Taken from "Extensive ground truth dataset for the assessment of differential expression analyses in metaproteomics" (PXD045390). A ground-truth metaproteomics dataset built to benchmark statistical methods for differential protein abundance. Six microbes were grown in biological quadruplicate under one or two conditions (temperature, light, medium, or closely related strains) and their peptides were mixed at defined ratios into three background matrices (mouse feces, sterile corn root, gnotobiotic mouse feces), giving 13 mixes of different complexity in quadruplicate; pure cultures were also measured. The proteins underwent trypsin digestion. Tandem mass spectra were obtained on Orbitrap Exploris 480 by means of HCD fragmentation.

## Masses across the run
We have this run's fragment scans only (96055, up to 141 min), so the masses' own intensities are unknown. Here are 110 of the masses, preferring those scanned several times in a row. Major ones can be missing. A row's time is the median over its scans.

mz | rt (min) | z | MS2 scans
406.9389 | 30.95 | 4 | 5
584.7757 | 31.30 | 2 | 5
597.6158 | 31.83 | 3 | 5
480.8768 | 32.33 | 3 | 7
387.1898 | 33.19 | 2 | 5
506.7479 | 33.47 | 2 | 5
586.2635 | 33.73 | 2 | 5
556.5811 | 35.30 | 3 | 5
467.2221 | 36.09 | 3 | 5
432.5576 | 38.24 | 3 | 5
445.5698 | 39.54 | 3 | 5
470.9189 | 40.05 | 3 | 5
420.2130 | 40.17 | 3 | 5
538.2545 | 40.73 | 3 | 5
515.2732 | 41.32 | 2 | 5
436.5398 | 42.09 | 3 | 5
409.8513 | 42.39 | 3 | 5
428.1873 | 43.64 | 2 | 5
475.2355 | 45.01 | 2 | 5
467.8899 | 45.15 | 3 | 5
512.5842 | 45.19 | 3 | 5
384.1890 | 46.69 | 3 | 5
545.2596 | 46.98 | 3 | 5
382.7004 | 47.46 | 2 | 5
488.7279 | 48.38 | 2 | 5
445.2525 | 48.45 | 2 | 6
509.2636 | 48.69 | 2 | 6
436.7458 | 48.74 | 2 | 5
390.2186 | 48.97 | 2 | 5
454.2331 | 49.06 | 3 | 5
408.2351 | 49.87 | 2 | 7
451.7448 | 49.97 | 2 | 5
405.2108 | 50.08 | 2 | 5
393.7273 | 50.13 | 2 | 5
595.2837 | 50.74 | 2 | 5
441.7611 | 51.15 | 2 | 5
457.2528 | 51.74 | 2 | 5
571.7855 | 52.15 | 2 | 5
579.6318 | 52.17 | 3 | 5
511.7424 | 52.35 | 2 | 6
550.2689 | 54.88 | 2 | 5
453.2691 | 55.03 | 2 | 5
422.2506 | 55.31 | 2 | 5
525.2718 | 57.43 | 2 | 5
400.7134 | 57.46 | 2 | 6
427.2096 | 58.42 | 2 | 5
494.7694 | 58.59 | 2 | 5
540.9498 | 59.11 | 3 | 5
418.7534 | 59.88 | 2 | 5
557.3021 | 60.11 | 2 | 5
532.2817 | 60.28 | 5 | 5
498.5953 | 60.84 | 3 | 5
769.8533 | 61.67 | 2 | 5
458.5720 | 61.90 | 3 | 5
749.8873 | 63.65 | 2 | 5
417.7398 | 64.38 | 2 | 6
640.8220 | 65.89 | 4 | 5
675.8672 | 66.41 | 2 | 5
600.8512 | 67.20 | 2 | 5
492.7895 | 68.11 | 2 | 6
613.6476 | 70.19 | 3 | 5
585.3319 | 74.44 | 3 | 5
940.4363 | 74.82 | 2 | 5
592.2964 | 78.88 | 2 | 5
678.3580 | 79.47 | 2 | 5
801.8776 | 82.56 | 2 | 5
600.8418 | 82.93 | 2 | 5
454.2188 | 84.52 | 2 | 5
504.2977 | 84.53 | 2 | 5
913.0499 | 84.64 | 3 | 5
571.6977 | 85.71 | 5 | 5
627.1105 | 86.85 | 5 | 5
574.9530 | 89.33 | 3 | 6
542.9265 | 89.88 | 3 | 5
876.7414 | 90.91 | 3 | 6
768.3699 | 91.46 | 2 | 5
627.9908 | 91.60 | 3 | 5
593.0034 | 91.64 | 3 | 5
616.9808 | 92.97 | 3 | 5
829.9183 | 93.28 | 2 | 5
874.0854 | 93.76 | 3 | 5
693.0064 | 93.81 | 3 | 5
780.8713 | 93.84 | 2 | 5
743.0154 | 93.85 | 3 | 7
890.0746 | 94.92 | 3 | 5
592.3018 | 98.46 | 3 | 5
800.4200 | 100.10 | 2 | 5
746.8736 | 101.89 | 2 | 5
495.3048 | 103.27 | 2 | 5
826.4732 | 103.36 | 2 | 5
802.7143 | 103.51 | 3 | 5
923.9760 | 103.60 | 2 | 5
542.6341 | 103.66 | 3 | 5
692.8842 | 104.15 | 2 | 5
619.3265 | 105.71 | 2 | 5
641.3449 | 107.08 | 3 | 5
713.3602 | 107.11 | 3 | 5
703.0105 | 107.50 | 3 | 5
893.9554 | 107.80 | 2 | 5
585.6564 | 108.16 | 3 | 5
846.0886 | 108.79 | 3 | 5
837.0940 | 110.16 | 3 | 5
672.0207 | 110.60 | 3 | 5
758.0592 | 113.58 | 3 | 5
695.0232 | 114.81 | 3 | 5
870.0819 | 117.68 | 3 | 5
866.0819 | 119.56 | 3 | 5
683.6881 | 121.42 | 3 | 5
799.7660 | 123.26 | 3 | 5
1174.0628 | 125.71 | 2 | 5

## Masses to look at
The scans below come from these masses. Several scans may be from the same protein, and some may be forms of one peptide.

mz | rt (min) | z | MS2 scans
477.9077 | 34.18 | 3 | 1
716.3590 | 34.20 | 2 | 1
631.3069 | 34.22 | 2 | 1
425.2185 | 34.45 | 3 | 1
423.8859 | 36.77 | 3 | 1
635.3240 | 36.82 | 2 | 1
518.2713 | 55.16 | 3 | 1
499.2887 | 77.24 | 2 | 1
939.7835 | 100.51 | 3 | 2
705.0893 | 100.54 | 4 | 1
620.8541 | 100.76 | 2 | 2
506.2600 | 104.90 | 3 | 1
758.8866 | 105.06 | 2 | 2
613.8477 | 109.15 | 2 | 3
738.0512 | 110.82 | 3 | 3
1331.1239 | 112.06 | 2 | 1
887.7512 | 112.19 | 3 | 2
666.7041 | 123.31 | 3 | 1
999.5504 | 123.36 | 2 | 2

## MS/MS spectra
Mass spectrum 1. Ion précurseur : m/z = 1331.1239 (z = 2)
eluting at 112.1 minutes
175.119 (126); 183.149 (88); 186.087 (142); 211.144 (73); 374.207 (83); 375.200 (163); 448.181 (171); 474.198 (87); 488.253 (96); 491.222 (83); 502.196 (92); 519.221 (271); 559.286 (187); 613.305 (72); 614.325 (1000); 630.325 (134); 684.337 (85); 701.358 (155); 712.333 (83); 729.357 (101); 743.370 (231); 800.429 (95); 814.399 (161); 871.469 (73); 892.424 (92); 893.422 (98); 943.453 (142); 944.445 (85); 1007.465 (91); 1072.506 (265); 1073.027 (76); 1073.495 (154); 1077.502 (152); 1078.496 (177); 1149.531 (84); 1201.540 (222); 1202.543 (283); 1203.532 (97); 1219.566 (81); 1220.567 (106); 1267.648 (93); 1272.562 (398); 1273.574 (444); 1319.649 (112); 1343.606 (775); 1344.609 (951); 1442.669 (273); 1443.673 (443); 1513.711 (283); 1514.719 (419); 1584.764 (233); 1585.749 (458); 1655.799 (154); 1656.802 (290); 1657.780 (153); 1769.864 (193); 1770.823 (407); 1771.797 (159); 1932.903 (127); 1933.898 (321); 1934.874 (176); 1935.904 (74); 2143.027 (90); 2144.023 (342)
Leading candidate: ANFDAPIYNAAAVAAEEEAEPAAAER
Match probability: 99%
Annotation:
* 614.33 = y6
* 1344.61 = y13 iso1
* 1343.61 = y13
* 1273.57 = y12 iso1
* 1443.67 = b15-NH3
* 1514.72 = y15 iso1
* 1272.56 = y12
* 1656.80 = y17 iso1
* 1202.54 = b12-NH3
* 1513.71 = y15
* 1442.67 = y14
* 519.22 = b5
* 1072.51 = y10
* 1584.76 = y16
* 743.37 = y7
* 1201.54 = y11
* 1769.86 = y18
* 559.29 = internal PIYNA
* 1078.50 = b10 iso1
* 448.18 = b4
* 375.20 = y3
* 814.40 = y8
* 701.36 = a7
* 1655.80 = y17
* 1077.50 = b10
* 186.09 = b2
* 943.45 = y9
* 630.33 = internal PIYNAA
* 1932.90 = y19
* 175.12 = y1
* 1220.57 = b12 iso1
* 729.36 = b7
* 893.42 = b8 iso1
* 488.25 = internal PIYN
* 502.20 = b5-NH3
* 892.42 = b8
* 2143.03 = y21
* 183.15 = internal PI-CO
* 491.22 = a5
* 374.21 = internal PIY
* 712.33 = b7-NH3
* 1219.57 = b12
* 211.14 = internal PI

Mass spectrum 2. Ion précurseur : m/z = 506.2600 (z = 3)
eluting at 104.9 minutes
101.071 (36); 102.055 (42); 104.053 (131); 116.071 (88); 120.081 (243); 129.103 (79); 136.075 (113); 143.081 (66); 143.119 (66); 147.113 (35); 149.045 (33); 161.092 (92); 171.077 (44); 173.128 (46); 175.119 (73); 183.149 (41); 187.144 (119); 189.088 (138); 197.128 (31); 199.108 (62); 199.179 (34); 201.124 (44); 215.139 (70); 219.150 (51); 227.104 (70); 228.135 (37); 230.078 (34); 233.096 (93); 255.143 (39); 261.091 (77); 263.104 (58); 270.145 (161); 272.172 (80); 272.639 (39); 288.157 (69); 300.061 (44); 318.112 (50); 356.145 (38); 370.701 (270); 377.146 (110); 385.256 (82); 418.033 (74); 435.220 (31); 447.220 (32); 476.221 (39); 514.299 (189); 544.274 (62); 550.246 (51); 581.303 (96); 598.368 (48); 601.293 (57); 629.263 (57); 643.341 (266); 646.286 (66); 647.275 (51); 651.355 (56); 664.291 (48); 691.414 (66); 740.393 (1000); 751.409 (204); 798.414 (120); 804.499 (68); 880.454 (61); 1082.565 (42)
Leading candidate: STVFDNLPEELPR
Match probability: 99%
Annotation:
* 740.39 = y6
* 370.70 = y6++
* 643.34 = y5
* 120.08 = imm F
* 514.30 = y4
* 270.15 = b3-H2O
* 189.09 = b2
* 377.15 = internal FDN
* 161.09 = a2
* 385.26 = y3
* 272.17 = y2
* 175.12 = y1
* 227.10 = internal PE
* 288.16 = b3
* 646.29 = b6-H2O
* 199.11 = internal PE-CO
* 263.10 = internal FD
* 550.25 = b5
* 647.28 = b6-NH3
* 664.29 = b6
* 173.13 = internal TV-CO
* 201.12 = internal TV
* 171.08 = b2-H2O
* 102.06 = imm E
* 255.14 = y2-NH3
* 356.15 = internal PEE
* 228.14 = internal NL
* 230.08 = internal DN
* 435.22 = b4

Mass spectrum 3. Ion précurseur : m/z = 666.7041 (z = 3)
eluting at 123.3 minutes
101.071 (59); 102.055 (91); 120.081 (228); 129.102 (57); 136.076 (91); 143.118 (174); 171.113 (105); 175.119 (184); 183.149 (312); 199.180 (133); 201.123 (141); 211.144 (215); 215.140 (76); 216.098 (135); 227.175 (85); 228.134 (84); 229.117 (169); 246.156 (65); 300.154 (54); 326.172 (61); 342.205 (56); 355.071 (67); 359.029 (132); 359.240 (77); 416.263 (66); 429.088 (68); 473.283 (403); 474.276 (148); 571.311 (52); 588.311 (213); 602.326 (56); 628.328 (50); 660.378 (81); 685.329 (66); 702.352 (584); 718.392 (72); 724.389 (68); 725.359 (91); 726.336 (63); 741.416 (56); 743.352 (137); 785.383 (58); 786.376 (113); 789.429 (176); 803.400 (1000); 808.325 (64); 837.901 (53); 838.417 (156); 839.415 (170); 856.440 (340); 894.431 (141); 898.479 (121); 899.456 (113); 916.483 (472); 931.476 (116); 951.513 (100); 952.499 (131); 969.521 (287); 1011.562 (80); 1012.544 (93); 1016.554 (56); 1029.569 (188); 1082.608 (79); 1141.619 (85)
Leading candidate: LDINTEGLLLLTNDGGLAR
Match probability: 99%
Annotation:
* 803.40 = y8
* 702.35 = y7
* 916.48 = y9
* 473.28 = y5
* 856.44 = b8
* 969.52 = b9
* 588.31 = y6
* 1029.57 = y10
* 175.12 = y1
* 143.12 = internal GL-CO
* 839.42 = b8-NH3
* 229.12 = b2
* 201.12 = a2
* 743.35 = b7
* 216.10 = internal NT
* 199.18 = internal LL-CO
* 952.50 = b9-NH3
* 898.48 = y9-H2O
* 899.46 = y9-NH3
* 786.38 = y8-NH3
* 171.11 = internal GL
* 951.51 = b9-H2O
* 1012.54 = y10-NH3
* 102.06 = imm E
* 227.18 = internal LL
* 228.13 = internal IN
* 1011.56 = y10-H2O
* 1082.61 = b10
* 359.24 = y3
* 215.14 = internal LT
* 685.33 = y7-NH3
* 416.26 = y4
* 246.16 = y2
* 726.34 = b7-NH3
* 785.38 = y8-H2O
* 342.21 = b3
* 300.15 = internal EGL

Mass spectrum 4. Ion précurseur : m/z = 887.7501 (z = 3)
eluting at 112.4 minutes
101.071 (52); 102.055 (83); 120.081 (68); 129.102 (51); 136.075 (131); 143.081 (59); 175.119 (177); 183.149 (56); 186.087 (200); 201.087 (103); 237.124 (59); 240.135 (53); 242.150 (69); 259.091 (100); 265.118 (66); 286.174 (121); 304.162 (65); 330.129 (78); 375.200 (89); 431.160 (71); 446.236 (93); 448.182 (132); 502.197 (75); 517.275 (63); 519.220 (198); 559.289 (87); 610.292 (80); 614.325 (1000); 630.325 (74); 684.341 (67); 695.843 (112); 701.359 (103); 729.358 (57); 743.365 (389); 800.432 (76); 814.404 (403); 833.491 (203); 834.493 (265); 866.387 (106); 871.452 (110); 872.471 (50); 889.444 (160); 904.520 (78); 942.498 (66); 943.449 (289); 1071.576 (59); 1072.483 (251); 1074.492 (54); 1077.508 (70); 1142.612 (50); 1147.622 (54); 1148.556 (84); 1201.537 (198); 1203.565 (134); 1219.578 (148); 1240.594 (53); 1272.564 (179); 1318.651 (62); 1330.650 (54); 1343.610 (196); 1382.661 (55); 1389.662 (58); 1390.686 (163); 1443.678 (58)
The same neutral mass as scan 1, at another charge and at about the same time. Recurring here: that scan's y6, y7, y8, y9, y10, y11, y12 and y13.
Leading candidate: ANFDAPIYNAAAVAAEEEAEPAAAER
Match probability: 99%
Annotation:
* 614.33 = y6
* 814.40 = y8
* 743.37 = y7
* 943.45 = y9
* 1072.48 = y10
* 186.09 = b2
* 519.22 = b5
* 1201.54 = y11
* 1343.61 = y13
* 1272.56 = y12
* 175.12 = y1
* 1219.58 = b12
* 448.18 = b4
* 136.08 = imm Y
* 701.36 = a7
* 201.09 = internal AE
* 259.09 = internal EE
* 446.24 = y4
* 375.20 = y3
* 559.29 = internal PIYNA
* 1148.56 = b11
* 102.06 = imm E
* 330.13 = internal AEE
* 502.20 = b5-NH3
* 630.33 = internal PIYNAA
* 431.16 = b4-NH3
* 1077.51 = b10
* 242.15 = internal AAV
* 120.08 = imm F
* 304.16 = y2
* 517.28 = y5
* 1318.65 = b13
* 143.08 = internal AA
* 1443.68 = b15-NH3
* 1389.66 = b14
* 729.36 = b7
* 240.14 = internal PAA

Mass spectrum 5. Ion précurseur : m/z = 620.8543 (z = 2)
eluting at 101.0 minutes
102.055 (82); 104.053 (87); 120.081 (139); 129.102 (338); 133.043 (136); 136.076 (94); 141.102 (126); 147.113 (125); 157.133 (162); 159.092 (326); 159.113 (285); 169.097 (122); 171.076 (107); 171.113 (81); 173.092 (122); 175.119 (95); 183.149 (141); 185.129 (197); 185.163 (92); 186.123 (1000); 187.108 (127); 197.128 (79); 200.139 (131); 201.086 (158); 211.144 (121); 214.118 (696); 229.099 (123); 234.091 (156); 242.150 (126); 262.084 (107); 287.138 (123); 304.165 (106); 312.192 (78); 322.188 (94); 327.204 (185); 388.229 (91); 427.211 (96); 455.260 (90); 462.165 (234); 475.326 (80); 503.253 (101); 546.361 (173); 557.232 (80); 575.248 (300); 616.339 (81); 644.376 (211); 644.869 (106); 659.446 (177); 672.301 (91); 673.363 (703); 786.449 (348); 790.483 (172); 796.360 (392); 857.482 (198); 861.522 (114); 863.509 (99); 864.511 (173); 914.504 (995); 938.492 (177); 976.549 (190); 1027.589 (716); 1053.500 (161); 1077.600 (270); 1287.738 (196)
Leading candidate: NVLGALGLDVNR
Match probability: 99%
Annotation:
* 186.12 = a2
* 914.50 = y9
* 1027.59 = y10
* 673.36 = y6
* 214.12 = b2
* 786.45 = y7
* 857.48 = y8
* 185.13 = internal AL
* 327.20 = b3
* 157.13 = internal AL-CO
* 242.15 = internal LGA
* 503.25 = y4
* 175.12 = y1
* 388.23 = y3
* 455.26 = b5
* 616.34 = y5
* 171.11 = internal LG
Apparently also in the isolation window: C(+57.02)TAEIPLTDAMIASLKK, 3+, precursor 621.33. Ions: y1 147.11, b2 262.08, b4 462.17, y4 475.33, y5 546.36, b5 575.25, y6 659.45, b6 672.30, y7 790.48, y8 861.52, y9 976.55, y10 1077.60, y12 1287.74

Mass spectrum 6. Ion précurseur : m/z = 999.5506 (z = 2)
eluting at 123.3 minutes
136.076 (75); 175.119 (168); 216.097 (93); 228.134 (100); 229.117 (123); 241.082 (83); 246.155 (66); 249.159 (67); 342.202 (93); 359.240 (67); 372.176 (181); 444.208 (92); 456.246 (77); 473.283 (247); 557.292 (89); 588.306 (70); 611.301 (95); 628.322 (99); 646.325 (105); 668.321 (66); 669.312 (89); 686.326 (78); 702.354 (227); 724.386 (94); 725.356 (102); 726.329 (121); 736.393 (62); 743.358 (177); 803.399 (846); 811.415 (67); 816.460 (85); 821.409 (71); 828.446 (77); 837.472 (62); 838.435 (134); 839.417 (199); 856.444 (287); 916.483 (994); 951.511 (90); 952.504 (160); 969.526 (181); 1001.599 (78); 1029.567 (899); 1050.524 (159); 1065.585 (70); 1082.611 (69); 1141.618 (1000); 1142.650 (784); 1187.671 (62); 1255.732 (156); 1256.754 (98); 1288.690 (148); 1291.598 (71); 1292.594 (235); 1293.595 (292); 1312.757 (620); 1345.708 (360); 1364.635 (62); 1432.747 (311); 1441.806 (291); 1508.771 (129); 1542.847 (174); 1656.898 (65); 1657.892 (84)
Same neutral mass as scan 3, in a different charge state and at about the same time. Recurring here: scan 3's y2, y3, y5, y6, y7, y8, y9 and y10.
Leading candidate: LDINTEGLLLLTNDGGLAR
Match probability: 99%
Annotation:
* 916.48 = y9
* 1029.57 = y10
* 803.40 = y8
* 1142.65 = y11
* 1312.76 = y13
* 1441.81 = y14
* 856.44 = b8
* 473.28 = y5
* 702.35 = y7
* 839.42 = b8-NH3
* 969.53 = b9
* 743.36 = b7
* 1542.85 = y15
* 175.12 = y1
* 952.50 = b9-NH3
* 1255.73 = y12
* 838.44 = b8-H2O
* 1508.77 = b14-NH3
* 229.12 = b2
* 726.33 = b7-NH3
* 228.13 = internal IN
* 216.10 = internal NT
* 342.20 = b3
* 444.21 = internal DINT
* 951.51 = b9-H2O
* 557.29 = b5
* 669.31 = b6-NH3
* 1657.89 = y16 iso1
* 686.33 = b6
* 456.25 = b4
* 828.45 = a8
* 588.31 = y6
* 1065.59 = b10-NH3
* 1082.61 = b10
* 359.24 = y3
* 668.32 = b6-H2O
* 246.16 = y2
* 1656.90 = y16
Apparently also in the isolation window: M(+15.99)VIGGATPLGPGLTLTAPTAIGQETFLAER, 3+, precursor 1000.20. Ions: b7 646.33, y6 736.39, y9 1050.52, y13 1432.75

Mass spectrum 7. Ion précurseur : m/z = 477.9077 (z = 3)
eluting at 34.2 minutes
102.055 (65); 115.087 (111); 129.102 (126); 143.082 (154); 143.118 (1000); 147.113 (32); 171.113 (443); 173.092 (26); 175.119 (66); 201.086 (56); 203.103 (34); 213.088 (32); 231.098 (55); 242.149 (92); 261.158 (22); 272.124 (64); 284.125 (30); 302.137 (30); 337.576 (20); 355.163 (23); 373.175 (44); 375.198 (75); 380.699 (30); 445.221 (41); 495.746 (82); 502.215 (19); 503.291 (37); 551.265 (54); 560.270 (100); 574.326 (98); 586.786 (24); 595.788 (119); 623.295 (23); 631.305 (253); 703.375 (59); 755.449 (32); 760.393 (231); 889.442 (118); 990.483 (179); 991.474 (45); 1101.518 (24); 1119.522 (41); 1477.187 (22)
Leading candidate: AVAAETEGEAKAER
Match probability: 99%
Annotation:
* 143.12 = a2
* 171.11 = b2
* 631.31 = y12++
* 760.39 = y7
* 990.48 = y9
* 143.08 = internal AA
* 595.79 = y11++
* 889.44 = y8
* 115.09 = internal AA-CO
* 560.27 = y10++
* 574.33 = y5
* 242.15 = b3
* 495.75 = y9++
* 375.20 = y3
* 175.12 = y1
* 102.06 = imm E
* 272.12 = internal AAE
* 703.38 = y6
* 201.09 = internal AE
* 231.10 = internal ET
* 551.27 = y10-H2O++
* 1119.52 = y10
* 445.22 = y8++
* 503.29 = y4
* 203.10 = internal ET-CO
* 213.09 = internal ET-H2O
* 284.13 = internal AET-H2O
* 302.14 = internal AET
* 380.70 = y7++
* 173.09 = internal AE-CO
* 586.79 = y11-H2O++
* 1101.52 = y10-H2O

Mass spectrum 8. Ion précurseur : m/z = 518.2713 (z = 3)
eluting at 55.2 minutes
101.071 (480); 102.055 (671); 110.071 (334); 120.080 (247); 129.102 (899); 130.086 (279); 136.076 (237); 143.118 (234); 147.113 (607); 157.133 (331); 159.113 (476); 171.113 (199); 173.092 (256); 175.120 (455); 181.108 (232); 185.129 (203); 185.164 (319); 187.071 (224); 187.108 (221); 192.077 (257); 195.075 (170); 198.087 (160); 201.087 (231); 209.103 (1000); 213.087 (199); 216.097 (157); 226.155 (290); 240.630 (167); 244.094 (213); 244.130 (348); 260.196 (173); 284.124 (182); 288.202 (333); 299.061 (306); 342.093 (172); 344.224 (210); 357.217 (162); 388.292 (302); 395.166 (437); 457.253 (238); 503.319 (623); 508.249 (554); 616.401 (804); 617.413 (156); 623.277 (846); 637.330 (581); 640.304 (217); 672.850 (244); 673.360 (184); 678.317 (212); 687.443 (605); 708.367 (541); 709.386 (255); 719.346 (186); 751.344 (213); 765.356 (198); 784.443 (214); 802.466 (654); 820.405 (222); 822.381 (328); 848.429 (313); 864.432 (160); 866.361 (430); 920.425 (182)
Leading candidate: AHGEIDQDALDKLK
Match probability: 99%
Annotation:
* 209.10 = b2
* 129.10 = y1-H2O
* 623.28 = b6
* 616.40 = y5
* 102.06 = imm E
* 802.47 = y7
* 503.32 = y4
* 147.11 = y1
* 687.44 = y6
* 508.25 = b5
* 101.07 = imm Q
* 395.17 = b4
* 866.36 = b8
* 244.13 = internal DK
* 110.07 = imm H
* 157.13 = internal AL-CO
* 388.29 = y3
* 130.09 = y1-NH3
* 672.85 = y12++
* 457.25 = y8-NH3++
* 181.11 = a2
* 187.07 = internal GE
* 244.09 = internal DQ
* 751.34 = b7
* 344.22 = y6++
* 185.13 = internal AL
* 260.20 = y2
* 198.09 = b4++
* 216.10 = internal DQ-CO

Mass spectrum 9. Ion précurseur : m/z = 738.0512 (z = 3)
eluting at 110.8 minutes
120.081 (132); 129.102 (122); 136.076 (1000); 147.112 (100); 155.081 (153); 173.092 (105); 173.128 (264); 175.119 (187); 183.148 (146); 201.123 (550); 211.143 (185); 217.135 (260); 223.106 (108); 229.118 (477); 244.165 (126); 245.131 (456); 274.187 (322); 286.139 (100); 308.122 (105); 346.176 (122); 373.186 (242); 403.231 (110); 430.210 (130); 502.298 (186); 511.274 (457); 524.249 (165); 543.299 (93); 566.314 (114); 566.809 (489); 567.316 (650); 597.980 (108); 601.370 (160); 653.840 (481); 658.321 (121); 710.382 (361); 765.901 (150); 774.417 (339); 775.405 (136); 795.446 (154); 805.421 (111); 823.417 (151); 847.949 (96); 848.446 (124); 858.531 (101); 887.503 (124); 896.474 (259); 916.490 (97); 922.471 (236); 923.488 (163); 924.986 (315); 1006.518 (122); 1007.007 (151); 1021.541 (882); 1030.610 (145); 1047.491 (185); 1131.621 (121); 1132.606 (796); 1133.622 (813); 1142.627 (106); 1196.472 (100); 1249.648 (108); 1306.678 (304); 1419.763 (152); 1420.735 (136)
Leading candidate: ISYGPFQLGDLPEGHVVEVR
Match probability: 99%
Annotation:
* 136.08 = imm Y
* 1021.54 = y9
* 201.12 = b2
* 653.84 = y12++
* 229.12 = internal DL
* 511.27 = y9++
* 245.13 = internal PF
* 710.38 = y13++
* 774.42 = y14++
* 274.19 = y2
* 924.99 = y17++
* 1306.68 = y12
* 173.13 = a2
* 217.14 = internal PF-CO
* 896.47 = y16++
* 373.19 = internal PFQ
* 175.12 = y1
* 502.30 = y4
* 211.14 = internal LP
* 601.37 = y5
* 795.45 = y7
* 155.08 = internal GP
* 1419.76 = y13
* 765.90 = y14-NH3++
* 183.15 = internal LP-CO
* 120.08 = imm F
* 430.21 = internal GPFQ
* 848.45 = y15++ iso1
* 1006.52 = y18++
* 346.18 = b3-H2O
* 658.32 = internal PFQLGD
* 403.23 = y3
* 1249.65 = y11
* 308.12 = internal SYG
* 286.14 = internal LGD
* 847.95 = y15++

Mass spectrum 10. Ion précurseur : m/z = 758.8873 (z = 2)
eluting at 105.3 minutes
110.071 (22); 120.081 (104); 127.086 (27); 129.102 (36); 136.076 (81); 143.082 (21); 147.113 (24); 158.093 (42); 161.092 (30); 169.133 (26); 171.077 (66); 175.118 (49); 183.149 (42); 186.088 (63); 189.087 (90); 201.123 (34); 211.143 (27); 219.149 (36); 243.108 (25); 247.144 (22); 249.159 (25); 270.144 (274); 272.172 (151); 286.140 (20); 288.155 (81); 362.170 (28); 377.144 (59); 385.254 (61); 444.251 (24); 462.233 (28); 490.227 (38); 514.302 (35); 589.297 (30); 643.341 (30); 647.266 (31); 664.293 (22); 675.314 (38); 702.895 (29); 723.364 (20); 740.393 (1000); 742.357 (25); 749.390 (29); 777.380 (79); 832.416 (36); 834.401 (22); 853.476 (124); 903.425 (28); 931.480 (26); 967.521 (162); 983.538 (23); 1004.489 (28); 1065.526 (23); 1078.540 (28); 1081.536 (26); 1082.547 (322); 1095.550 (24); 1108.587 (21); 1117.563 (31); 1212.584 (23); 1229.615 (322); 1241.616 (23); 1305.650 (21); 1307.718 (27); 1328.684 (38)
Same neutral mass as scan 2, at another charge and at about the same time. The peaks in common include that scan's b3, b6, y1, y2, y3, y4, y5 and y6.
Leading candidate: STVFDNLPEELPR
Match probability: 99%
Annotation:
* 740.39 = y6
* 1082.55 = y9
* 1229.62 = y10
* 270.14 = b3-H2O
* 967.52 = y8
* 272.17 = y2
* 853.48 = y7
* 120.08 = imm F
* 189.09 = b2
* 288.16 = b3
* 777.38 = b7
* 171.08 = b2-H2O
* 385.25 = y3
* 377.14 = internal FDN
* 175.12 = y1
* 158.09 = y1-NH3
* 183.15 = internal LP-CO
* 1328.68 = y11
* 490.23 = internal FDNL
* 219.15 = internal VF-CO
* 514.30 = y4
* 201.12 = internal TV
* 647.27 = b6-NH3
* 161.09 = a2
* 643.34 = y5
* 362.17 = internal VFD
* 211.14 = internal LP
* 1065.53 = y9-NH3
* 1212.58 = y10-NH3
* 247.14 = internal VF
* 664.29 = b6
* 723.36 = y6-NH3

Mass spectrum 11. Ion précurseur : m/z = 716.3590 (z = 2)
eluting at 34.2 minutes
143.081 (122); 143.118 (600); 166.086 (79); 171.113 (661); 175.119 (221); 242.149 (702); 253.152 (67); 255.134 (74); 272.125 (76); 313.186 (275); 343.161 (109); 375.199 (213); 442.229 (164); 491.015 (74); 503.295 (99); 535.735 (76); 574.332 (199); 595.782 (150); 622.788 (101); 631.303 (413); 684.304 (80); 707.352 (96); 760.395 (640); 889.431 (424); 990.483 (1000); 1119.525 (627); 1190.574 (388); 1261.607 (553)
Same neutral mass as scan 7, in a different charge state and at about the same time. Recurring here: that scan's y4, y5, y7, y8, y9, y10, y11++ and y12++.
Leading candidate: AVAAETEGEAKAER
Match probability: 99%
Annotation:
* 990.48 = y9
* 242.15 = b3
* 171.11 = b2
* 760.40 = y7
* 1119.53 = y10
* 143.12 = a2
* 1261.61 = y12
* 889.43 = y8
* 631.30 = y12++
* 1190.57 = y11
* 313.19 = b4
* 175.12 = y1
* 375.20 = y3
* 574.33 = y5
* 442.23 = b5
* 595.78 = y11++
* 143.08 = internal AA
* 622.79 = y12-NH3++
* 503.30 = y4
* 707.35 = parent-H2O++
* 272.13 = internal AAE

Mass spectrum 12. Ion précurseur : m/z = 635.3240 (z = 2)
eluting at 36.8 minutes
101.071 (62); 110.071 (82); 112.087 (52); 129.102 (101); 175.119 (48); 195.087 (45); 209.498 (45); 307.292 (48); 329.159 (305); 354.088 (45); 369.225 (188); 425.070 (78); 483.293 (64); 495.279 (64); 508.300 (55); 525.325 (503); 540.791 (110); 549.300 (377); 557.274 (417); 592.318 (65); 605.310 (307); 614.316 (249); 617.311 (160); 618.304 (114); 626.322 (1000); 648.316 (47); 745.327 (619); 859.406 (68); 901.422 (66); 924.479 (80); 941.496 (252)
Leading candidate: GDRPFGDRPPR
Match probability: 99%
Annotation:
* 626.32 = parent-H2O++
* 745.33 = b7
* 525.33 = y4
* 549.30 = y9++
* 329.16 = b3
* 941.50 = y8
* 369.23 = y3
* 540.79 = y9-NH3++
* 901.42 = b8
* 508.30 = y4-NH3
* 112.09 = imm R-NH3
* 175.12 = y1

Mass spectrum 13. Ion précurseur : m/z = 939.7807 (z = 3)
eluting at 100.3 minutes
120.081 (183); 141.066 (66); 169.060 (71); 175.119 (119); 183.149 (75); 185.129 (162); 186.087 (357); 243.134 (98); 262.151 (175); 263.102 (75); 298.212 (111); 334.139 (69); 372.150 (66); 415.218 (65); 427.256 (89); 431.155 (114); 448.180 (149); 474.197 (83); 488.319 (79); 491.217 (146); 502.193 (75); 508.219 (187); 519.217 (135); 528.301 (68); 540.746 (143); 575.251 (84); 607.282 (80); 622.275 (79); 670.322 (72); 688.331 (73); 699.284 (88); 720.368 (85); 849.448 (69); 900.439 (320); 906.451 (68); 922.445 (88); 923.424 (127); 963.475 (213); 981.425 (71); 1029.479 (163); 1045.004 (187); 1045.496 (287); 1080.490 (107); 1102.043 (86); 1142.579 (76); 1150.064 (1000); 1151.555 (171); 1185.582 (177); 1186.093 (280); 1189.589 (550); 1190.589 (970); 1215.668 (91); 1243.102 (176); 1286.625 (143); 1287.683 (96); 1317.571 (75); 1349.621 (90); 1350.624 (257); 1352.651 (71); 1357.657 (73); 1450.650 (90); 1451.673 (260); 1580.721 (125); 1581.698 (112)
Compared with scan 1, the neutral mass is about 156.09 Da heavier. Shared peaks include that scan's b2, b4, b5 and y1. Shifted by that mass: that scan's y11 to 1357.66 (y12 here).
Leading candidate: ANFDAPIYNAAAVAAEEEAEPAAAERR
Match probability: 90%
Annotation:
* 1150.06 = y22++
* 186.09 = b2
* 1186.09 = y23++ iso1
* 963.48 = y19++
* 1045.00 = y20++
* 120.08 = imm F
* 1185.58 = y23++
* 1243.10 = y24++
* 448.18 = b4
* 519.22 = b5
* 175.12 = y1
* 431.16 = b4-NH3
* 502.19 = b5-NH3
* 1357.66 = y12
* 670.32 = y12-H2O++
* 169.06 = b2-NH3
* 334.14 = internal FDA
* 906.45 = y18++
Apparently also in the isolation window: LAIETC(+57.02)PEGSVLVMDSR, 2+, precursor 938.96. Ions: b2 185.13, y2 262.15, b3 298.21, b4 427.26, y4 508.22, b5 528.30, y5 607.28, b6 688.33, y6 720.37, y11 1189.59, y12 1349.62

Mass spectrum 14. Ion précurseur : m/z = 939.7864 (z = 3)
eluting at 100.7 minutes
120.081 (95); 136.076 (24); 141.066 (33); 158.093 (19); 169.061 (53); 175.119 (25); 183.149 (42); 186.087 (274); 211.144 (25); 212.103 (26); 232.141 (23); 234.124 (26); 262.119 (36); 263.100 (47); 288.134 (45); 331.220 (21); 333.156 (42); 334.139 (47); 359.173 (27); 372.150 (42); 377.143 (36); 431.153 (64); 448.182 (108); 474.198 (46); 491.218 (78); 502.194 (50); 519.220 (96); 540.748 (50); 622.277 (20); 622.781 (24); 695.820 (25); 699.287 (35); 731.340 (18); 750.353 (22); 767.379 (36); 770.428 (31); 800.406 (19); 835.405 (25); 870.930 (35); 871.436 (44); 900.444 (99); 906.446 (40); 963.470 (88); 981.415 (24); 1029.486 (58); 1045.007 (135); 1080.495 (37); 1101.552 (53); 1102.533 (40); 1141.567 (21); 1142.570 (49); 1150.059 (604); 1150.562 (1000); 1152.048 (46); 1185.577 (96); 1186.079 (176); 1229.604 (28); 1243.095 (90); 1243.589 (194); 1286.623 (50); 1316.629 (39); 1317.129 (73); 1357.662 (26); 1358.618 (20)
Same precursor as scan 13 and at about the same time. Shared peaks include that scan's b5, y1, y18++, y19++, y20++, y22++, y23++ and y24++.
Leading candidate: ANFDAPIYNAAAVAAEEEAEPAAAERR
Match probability: 99%
Annotation:
* 1150.56 = y22++ iso1
* 1150.06 = y22++
* 186.09 = b2
* 1243.59 = y24++ iso1
* 1186.08 = y23++ iso1
* 1045.01 = y20++
* 448.18 = b4
* 1185.58 = y23++
* 519.22 = b5
* 120.08 = imm F
* 1243.10 = y24++
* 963.47 = y19++
* 1317.13 = y25++ iso1
* 431.15 = b4-NH3
* 1101.55 = y21++
* 169.06 = b2-NH3
* 502.19 = b5-NH3
* 263.10 = internal FD
* 334.14 = internal FDA
* 871.44 = y17++ iso1
* 333.16 = b3
* 183.15 = internal PI-CO
* 906.45 = y18++
* 1316.63 = y25++
* 377.14 = internal NFD
* 262.12 = internal NF
* 870.93 = y17++
* 770.43 = y7
* 234.12 = internal NF-CO
* 835.41 = y16++
* 211.14 = internal PI
* 175.12 = y1
* 136.08 = imm Y
* 750.35 = y14++
* 1141.57 = y22-NH3++
* 331.22 = y2
* 158.09 = a2

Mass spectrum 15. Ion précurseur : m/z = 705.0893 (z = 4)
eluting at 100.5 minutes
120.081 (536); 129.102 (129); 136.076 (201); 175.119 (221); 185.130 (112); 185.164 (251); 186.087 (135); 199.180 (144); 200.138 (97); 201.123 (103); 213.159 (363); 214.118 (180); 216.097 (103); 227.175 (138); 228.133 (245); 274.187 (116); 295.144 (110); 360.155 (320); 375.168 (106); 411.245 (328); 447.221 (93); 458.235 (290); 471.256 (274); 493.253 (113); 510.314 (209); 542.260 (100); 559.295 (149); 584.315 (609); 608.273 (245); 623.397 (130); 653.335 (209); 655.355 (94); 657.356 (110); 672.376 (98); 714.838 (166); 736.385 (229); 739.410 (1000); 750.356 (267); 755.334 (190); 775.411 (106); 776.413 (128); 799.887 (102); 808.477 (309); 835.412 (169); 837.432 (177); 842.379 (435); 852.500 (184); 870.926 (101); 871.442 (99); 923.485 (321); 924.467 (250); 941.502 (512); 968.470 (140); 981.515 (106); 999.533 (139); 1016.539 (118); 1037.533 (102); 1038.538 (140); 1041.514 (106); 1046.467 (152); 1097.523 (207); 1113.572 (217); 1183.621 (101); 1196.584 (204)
The same neutral mass as scan 14, in a different charge state and at about the same time. The peaks in common include scan 14's b2, y1, y14++, y16++ and y17++.
Leading candidate: ANFDAPIYNAAAVAAEEEAEPAAAERR
Match probability: 90%
Annotation:
* 120.08 = imm F
* 750.36 = y14++
* 175.12 = y1
* 136.08 = imm Y
* 835.41 = y16++
* 714.84 = y13++
* 186.09 = b2
* 799.89 = y15++
* 870.93 = y17++
* 655.36 = y6-H2O
Apparently also in the isolation window: ALINM(+15.99)LPLAPGER, 2+, precursor 705.90. Ions: b2 185.13, y4 458.24, b6 672.38, y7 739.41, y9 999.53, y10 1113.57

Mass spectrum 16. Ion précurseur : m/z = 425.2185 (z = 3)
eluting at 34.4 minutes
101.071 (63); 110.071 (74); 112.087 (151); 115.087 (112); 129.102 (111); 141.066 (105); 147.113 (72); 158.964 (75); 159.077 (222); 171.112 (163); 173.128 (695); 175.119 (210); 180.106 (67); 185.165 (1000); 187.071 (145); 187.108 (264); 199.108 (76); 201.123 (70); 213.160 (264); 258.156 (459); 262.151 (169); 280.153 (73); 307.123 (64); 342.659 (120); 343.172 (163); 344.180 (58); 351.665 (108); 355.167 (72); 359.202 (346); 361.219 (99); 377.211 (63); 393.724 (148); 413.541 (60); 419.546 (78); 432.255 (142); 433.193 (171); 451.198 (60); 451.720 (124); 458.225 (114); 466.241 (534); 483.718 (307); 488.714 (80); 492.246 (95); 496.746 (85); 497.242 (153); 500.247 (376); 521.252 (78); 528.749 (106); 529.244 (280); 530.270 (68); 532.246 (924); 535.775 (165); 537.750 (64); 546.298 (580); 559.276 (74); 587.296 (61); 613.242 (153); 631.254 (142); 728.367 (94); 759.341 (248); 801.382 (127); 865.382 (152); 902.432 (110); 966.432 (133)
Leading candidate: GERPFGDRPSR
Match probability: 99%
Annotation:
* 466.24 = y8++
* 258.16 = y4++
* 359.20 = y3
* 759.34 = b7
* 159.08 = a2
* 175.12 = y1
* 262.15 = y2
* 535.78 = y9-NH3++
* 343.17 = b3
* 112.09 = imm R-NH3
* 187.07 = b2
* 458.23 = b8++
* 419.55 = parent-NH3+++
* 530.27 = internal ERPF
* 180.11 = y3++
* 587.30 = b5
* 344.18 = y6++

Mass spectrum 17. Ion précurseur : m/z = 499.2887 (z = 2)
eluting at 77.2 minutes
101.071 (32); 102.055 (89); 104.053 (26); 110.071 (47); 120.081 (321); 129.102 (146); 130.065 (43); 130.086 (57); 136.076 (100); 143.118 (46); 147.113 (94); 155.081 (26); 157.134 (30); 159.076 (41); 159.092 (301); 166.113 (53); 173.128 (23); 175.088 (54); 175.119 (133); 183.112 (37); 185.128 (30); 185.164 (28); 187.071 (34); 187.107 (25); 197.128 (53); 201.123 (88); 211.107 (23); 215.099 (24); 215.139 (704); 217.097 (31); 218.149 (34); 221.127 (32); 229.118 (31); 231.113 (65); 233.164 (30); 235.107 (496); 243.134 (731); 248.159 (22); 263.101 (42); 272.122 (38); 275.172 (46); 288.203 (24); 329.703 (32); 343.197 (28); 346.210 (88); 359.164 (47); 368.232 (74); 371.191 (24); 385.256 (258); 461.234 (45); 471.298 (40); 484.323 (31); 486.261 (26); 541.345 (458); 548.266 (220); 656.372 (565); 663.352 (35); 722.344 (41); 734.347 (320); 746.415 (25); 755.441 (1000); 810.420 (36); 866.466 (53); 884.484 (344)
Leading candidate: IEVDGVPIR
Match probability: 99%
Annotation:
* 755.44 = y7
* 243.13 = b2
* 215.14 = a2
* 656.37 = y6
* 541.35 = y5
* 884.48 = y8
* 385.26 = y3
* 175.12 = y1
* 102.06 = imm E
* 201.12 = internal EV-CO
* 368.23 = y3-NH3
* 197.13 = internal VP
* 866.47 = y8-H2O
* 272.12 = internal VDG
* 229.12 = internal EV
* 484.32 = y4
* 371.19 = internal VDGV
* 288.20 = y2
* 211.11 = internal EV-H2O

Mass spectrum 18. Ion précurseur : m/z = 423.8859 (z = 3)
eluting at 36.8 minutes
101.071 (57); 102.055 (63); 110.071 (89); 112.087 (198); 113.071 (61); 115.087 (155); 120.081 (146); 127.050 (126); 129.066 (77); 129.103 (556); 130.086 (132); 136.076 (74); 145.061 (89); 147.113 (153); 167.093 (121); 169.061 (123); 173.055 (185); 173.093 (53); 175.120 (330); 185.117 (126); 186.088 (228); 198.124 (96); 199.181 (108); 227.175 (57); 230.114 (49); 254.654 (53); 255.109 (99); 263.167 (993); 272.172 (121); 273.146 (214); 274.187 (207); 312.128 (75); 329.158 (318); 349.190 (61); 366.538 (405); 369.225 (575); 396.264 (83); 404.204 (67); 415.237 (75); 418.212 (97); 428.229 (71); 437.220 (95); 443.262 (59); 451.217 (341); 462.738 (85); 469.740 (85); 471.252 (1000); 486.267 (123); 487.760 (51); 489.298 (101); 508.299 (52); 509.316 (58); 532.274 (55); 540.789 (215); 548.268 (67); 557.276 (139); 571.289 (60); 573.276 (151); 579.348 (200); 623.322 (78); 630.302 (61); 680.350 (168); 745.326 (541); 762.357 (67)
Same neutral mass as scan 12, in a different charge state and at about the same time. Recurring here: that scan's b3, b7, y1 and y3.
Leading candidate: GDRPFGDRPPR
Match probability: 99%
Annotation:
* 471.25 = y8++
* 263.17 = y4++
* 369.23 = y3
* 745.33 = b7
* 366.54 = y9+++
* 451.22 = b8++
* 175.12 = y1
* 329.16 = b3
* 540.79 = y9-NH3++
* 112.09 = imm R-NH3
* 173.06 = b2
* 680.35 = y6-NH3
* 573.28 = b5
* 120.08 = imm F
* 185.12 = y3++
* 272.17 = y2
* 418.21 = parent-NH3+++
* 145.06 = a2
* 462.74 = y8-NH3++
* 623.32 = y5-NH3
* 312.13 = b3-NH3
* 548.27 = b10++
* 630.30 = b6
* 349.19 = y6++
* 254.65 = y4-NH3++
* 508.30 = y4-NH3

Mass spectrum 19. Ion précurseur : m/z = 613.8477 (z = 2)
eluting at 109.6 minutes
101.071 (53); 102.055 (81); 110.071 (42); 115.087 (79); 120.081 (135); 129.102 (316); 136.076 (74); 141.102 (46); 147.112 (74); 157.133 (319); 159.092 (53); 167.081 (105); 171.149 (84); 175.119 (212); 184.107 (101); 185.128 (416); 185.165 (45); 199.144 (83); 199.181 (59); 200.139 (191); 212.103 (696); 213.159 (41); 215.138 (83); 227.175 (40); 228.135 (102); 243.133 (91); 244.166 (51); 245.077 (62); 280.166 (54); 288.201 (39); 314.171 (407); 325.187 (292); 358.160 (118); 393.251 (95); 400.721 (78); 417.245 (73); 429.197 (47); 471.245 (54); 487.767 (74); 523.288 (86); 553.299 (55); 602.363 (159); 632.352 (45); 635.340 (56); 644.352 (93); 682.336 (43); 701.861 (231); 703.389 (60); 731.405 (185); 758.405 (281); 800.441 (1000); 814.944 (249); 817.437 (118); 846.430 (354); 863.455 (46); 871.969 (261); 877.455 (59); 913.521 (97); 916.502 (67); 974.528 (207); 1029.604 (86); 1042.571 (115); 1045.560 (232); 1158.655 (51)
Leading candidate: ALELPATGWLR
Match probability: 99%
Annotation:
* 800.44 = y7
* 185.13 = b2
* 314.17 = b3
* 157.13 = a2
* 175.12 = y1
* 1042.57 = y9
* 913.52 = y8
* 102.06 = imm E
* 400.72 = y7++
* 703.39 = y6
* 159.09 = imm W
* 632.35 = y5
* 288.20 = y2

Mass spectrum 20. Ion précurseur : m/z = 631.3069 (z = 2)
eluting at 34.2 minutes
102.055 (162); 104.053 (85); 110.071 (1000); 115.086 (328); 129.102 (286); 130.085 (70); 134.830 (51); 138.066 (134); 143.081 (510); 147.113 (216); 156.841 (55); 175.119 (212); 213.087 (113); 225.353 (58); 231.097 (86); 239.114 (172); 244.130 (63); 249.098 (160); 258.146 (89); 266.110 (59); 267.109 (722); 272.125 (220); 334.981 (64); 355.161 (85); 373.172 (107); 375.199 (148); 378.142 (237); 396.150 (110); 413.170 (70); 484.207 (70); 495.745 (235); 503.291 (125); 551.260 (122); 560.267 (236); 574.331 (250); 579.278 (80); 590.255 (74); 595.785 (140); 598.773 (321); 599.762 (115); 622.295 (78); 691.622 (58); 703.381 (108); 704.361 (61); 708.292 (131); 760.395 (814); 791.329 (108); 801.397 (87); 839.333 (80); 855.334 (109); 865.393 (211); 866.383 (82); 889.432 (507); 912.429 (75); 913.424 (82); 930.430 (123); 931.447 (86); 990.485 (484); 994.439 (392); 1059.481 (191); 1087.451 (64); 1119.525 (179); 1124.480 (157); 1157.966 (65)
Compared with scan 7, this peptide measures about 170.10 Da lighter. Recurring here: scan 7's y6, y7, y8, y9, y9++, y10, y10++ and y11++.
Leading candidate: AAETEGEAKAER
Match probability: 99%
Annotation:
* 760.40 = y7
* 143.08 = b2
* 889.43 = y8
* 990.49 = y9
* 115.09 = a2
* 574.33 = y5
* 560.27 = y10++
* 495.75 = y9++
* 272.13 = b3
* 175.12 = y1
* 1119.53 = y10
* 102.06 = imm E
* 375.20 = y3
* 595.79 = y11++
* 503.29 = y4
* 551.26 = y10-H2O++
* 213.09 = internal ET-H2O
* 703.38 = y6
* 373.17 = b4
* 231.10 = internal ET
* 355.16 = b4-H2O
* 622.30 = parent-H2O++
* 484.21 = b5-H2O
* 244.13 = a3

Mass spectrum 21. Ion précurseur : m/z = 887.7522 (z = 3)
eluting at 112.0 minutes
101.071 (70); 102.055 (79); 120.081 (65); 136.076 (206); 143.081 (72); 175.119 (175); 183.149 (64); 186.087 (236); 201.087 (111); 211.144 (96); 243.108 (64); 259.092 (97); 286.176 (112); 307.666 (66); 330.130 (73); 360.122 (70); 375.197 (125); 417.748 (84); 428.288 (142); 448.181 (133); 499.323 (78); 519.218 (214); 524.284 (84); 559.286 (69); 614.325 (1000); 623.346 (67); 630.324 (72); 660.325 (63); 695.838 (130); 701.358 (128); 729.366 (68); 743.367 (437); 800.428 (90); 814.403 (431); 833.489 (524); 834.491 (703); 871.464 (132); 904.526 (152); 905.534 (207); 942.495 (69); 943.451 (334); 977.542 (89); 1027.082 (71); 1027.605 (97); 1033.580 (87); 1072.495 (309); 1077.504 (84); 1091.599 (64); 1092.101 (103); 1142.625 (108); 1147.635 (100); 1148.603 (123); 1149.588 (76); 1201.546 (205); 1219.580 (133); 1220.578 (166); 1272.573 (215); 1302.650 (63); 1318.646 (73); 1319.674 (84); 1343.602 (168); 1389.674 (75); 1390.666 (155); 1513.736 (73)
Same neutral mass as scan 1, at another charge and at about the same time. Recurring here: that scan's y7, y8, y9, y10, y11, y12, y13 and y15.
Leading candidate: ANFDAPIYNAAAVAAEEEAEPAAAER
Match probability: 99%
Annotation:
* 614.33 = y6
* 743.37 = y7
* 814.40 = y8
* 943.45 = y9
* 1072.50 = y10
* 186.09 = b2
* 1272.57 = y12
* 519.22 = b5
* 136.08 = imm Y
* 1201.55 = y11
* 175.12 = y1
* 1343.60 = y13
* 1220.58 = b12 iso1
* 448.18 = b4
* 1219.58 = b12
* 701.36 = a7
* 375.20 = y3
* 201.09 = internal AE
* 259.09 = internal EE
* 211.14 = internal PI
* 1077.50 = b10
* 102.06 = imm E
* 1389.67 = b14
* 1513.74 = y15
* 330.13 = internal AEE
* 1318.65 = b13
* 630.32 = internal PIYNAA
* 143.08 = internal AA
* 559.29 = internal PIYNA
* 729.37 = b7
* 307.67 = y6++
* 120.08 = imm F
* 183.15 = internal PI-CO

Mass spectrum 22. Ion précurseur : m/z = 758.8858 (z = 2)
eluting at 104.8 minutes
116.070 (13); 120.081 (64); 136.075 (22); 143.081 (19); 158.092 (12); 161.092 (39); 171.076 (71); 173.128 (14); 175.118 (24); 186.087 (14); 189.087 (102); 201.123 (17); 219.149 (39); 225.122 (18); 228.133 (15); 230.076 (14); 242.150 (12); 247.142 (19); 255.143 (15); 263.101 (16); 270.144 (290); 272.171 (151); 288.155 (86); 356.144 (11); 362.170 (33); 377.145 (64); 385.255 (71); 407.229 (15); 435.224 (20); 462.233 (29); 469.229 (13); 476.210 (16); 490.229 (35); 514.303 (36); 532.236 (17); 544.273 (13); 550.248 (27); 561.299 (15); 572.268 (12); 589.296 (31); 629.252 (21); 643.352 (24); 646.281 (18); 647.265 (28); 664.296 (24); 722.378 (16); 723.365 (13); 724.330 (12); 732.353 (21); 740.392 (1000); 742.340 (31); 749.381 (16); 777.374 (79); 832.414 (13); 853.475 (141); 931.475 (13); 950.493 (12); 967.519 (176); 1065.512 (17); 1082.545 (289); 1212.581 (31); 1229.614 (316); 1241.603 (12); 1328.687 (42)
Same neutral mass as scan 2, at another charge and at about the same time. Shared peaks include that scan's b4, b5, b6, y1, y2, y3, y4 and y6.
Leading candidate: STVFDNLPEELPR
Match probability: 99%
Annotation:
* 740.39 = y6
* 1229.61 = y10
* 270.14 = b3-H2O
* 1082.55 = y9
* 967.52 = y8
* 272.17 = y2
* 853.48 = y7
* 189.09 = b2
* 288.16 = b3
* 777.37 = b7
* 385.26 = y3
* 171.08 = b2-H2O
* 377.15 = internal FDN
* 120.08 = imm F
* 1328.69 = y11
* 219.15 = internal VF-CO
* 161.09 = a2
* 514.30 = y4
* 490.23 = internal FDNL
* 362.17 = internal VFD
* 1212.58 = y10-NH3
* 647.27 = b6-NH3
* 550.25 = b5
* 664.30 = b6
* 175.12 = y1
* 435.22 = b4
* 247.14 = internal VF
* 646.28 = b6-H2O
* 201.12 = internal TV
* 532.24 = b5-H2O
* 1065.51 = y9-NH3
* 722.38 = y6-H2O
* 476.21 = internal VFDN
* 749.38 = a7
* 263.10 = internal FD
* 407.23 = a4
* 228.13 = internal NL
* 255.14 = y2-NH3
* 230.08 = internal DN
* 173.13 = internal TV-CO
* 469.23 = internal LPEE
* 723.37 = y6-NH3
* 950.49 = y8-NH3
* 158.09 = y1-NH3
* 356.14 = internal PEE

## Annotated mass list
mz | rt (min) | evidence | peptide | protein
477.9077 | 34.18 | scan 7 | AVAAETEGEAKAER | Pseudouridine synthase (Q1MKW5)
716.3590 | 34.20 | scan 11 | AVAAETEGEAKAER | Pseudouridine synthase (Q1MKW5)
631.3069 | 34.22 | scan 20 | AAETEGEAKAER | Pseudouridine synthase (Q1MKW5)
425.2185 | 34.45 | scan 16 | GERPFGDRPSR | Pseudouridine synthase (Q1MKW5)
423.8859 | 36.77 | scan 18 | GDRPFGDRPPR | Pseudouridine synthase (Q1MKW5)
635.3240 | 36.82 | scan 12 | GDRPFGDRPPR | Pseudouridine synthase (Q1MKW5)
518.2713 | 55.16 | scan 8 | AHGEIDQDALDKLK | Pseudouridine synthase (Q1MKW5)
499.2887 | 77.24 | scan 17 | IEVDGVPIR | Pseudouridine synthase (Q1MKW5)
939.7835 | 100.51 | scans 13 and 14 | ANFDAPIYNAAAVAAEEEAEPAAAERR | Pseudouridine synthase (Q1MKW5)
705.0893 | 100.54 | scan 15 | ANFDAPIYNAAAVAAEEEAEPAAAERR | Pseudouridine synthase (Q1MKW5)
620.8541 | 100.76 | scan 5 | NVLGALGLDVNR | Pseudouridine synthase (Q1MKW5)
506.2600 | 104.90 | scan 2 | STVFDNLPEELPR | Pseudouridine synthase (Q1MKW5)
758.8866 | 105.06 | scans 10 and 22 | STVFDNLPEELPR | Pseudouridine synthase (Q1MKW5)
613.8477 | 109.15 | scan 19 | ALELPATGWLR | Pseudouridine synthase (Q1MKW5)
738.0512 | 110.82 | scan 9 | ISYGPFQLGDLPEGHVVEVR | Pseudouridine synthase (Q1MKW5)
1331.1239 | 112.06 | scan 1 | ANFDAPIYNAAAVAAEEEAEPAAAER | Pseudouridine synthase (Q1MKW5)
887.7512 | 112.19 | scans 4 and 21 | ANFDAPIYNAAAVAAEEEAEPAAAER | Pseudouridine synthase (Q1MKW5)
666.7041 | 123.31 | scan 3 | LDINTEGLLLLTNDGGLAR | Pseudouridine synthase (Q1MKW5)
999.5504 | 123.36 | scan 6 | LDINTEGLLLLTNDGGLAR | Pseudouridine synthase (Q1MKW5)

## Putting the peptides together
- Scans 1, 2, 3, 4, 5, 6, 7, 8, 9, 10, 11, 12, 13, 14, 15, 16, 17, 18, 19, 20, 21 and 22: 13 peptides of Pseudouridine synthase (RL0892, Q1MKW5, Rhizobium johnstonii). These scans cover residues 40-53, 98-106, 133-145, 152-181, 187-200, 241-252, 256-275, 293-319, 477-487 and 527-537 of its 701 residues.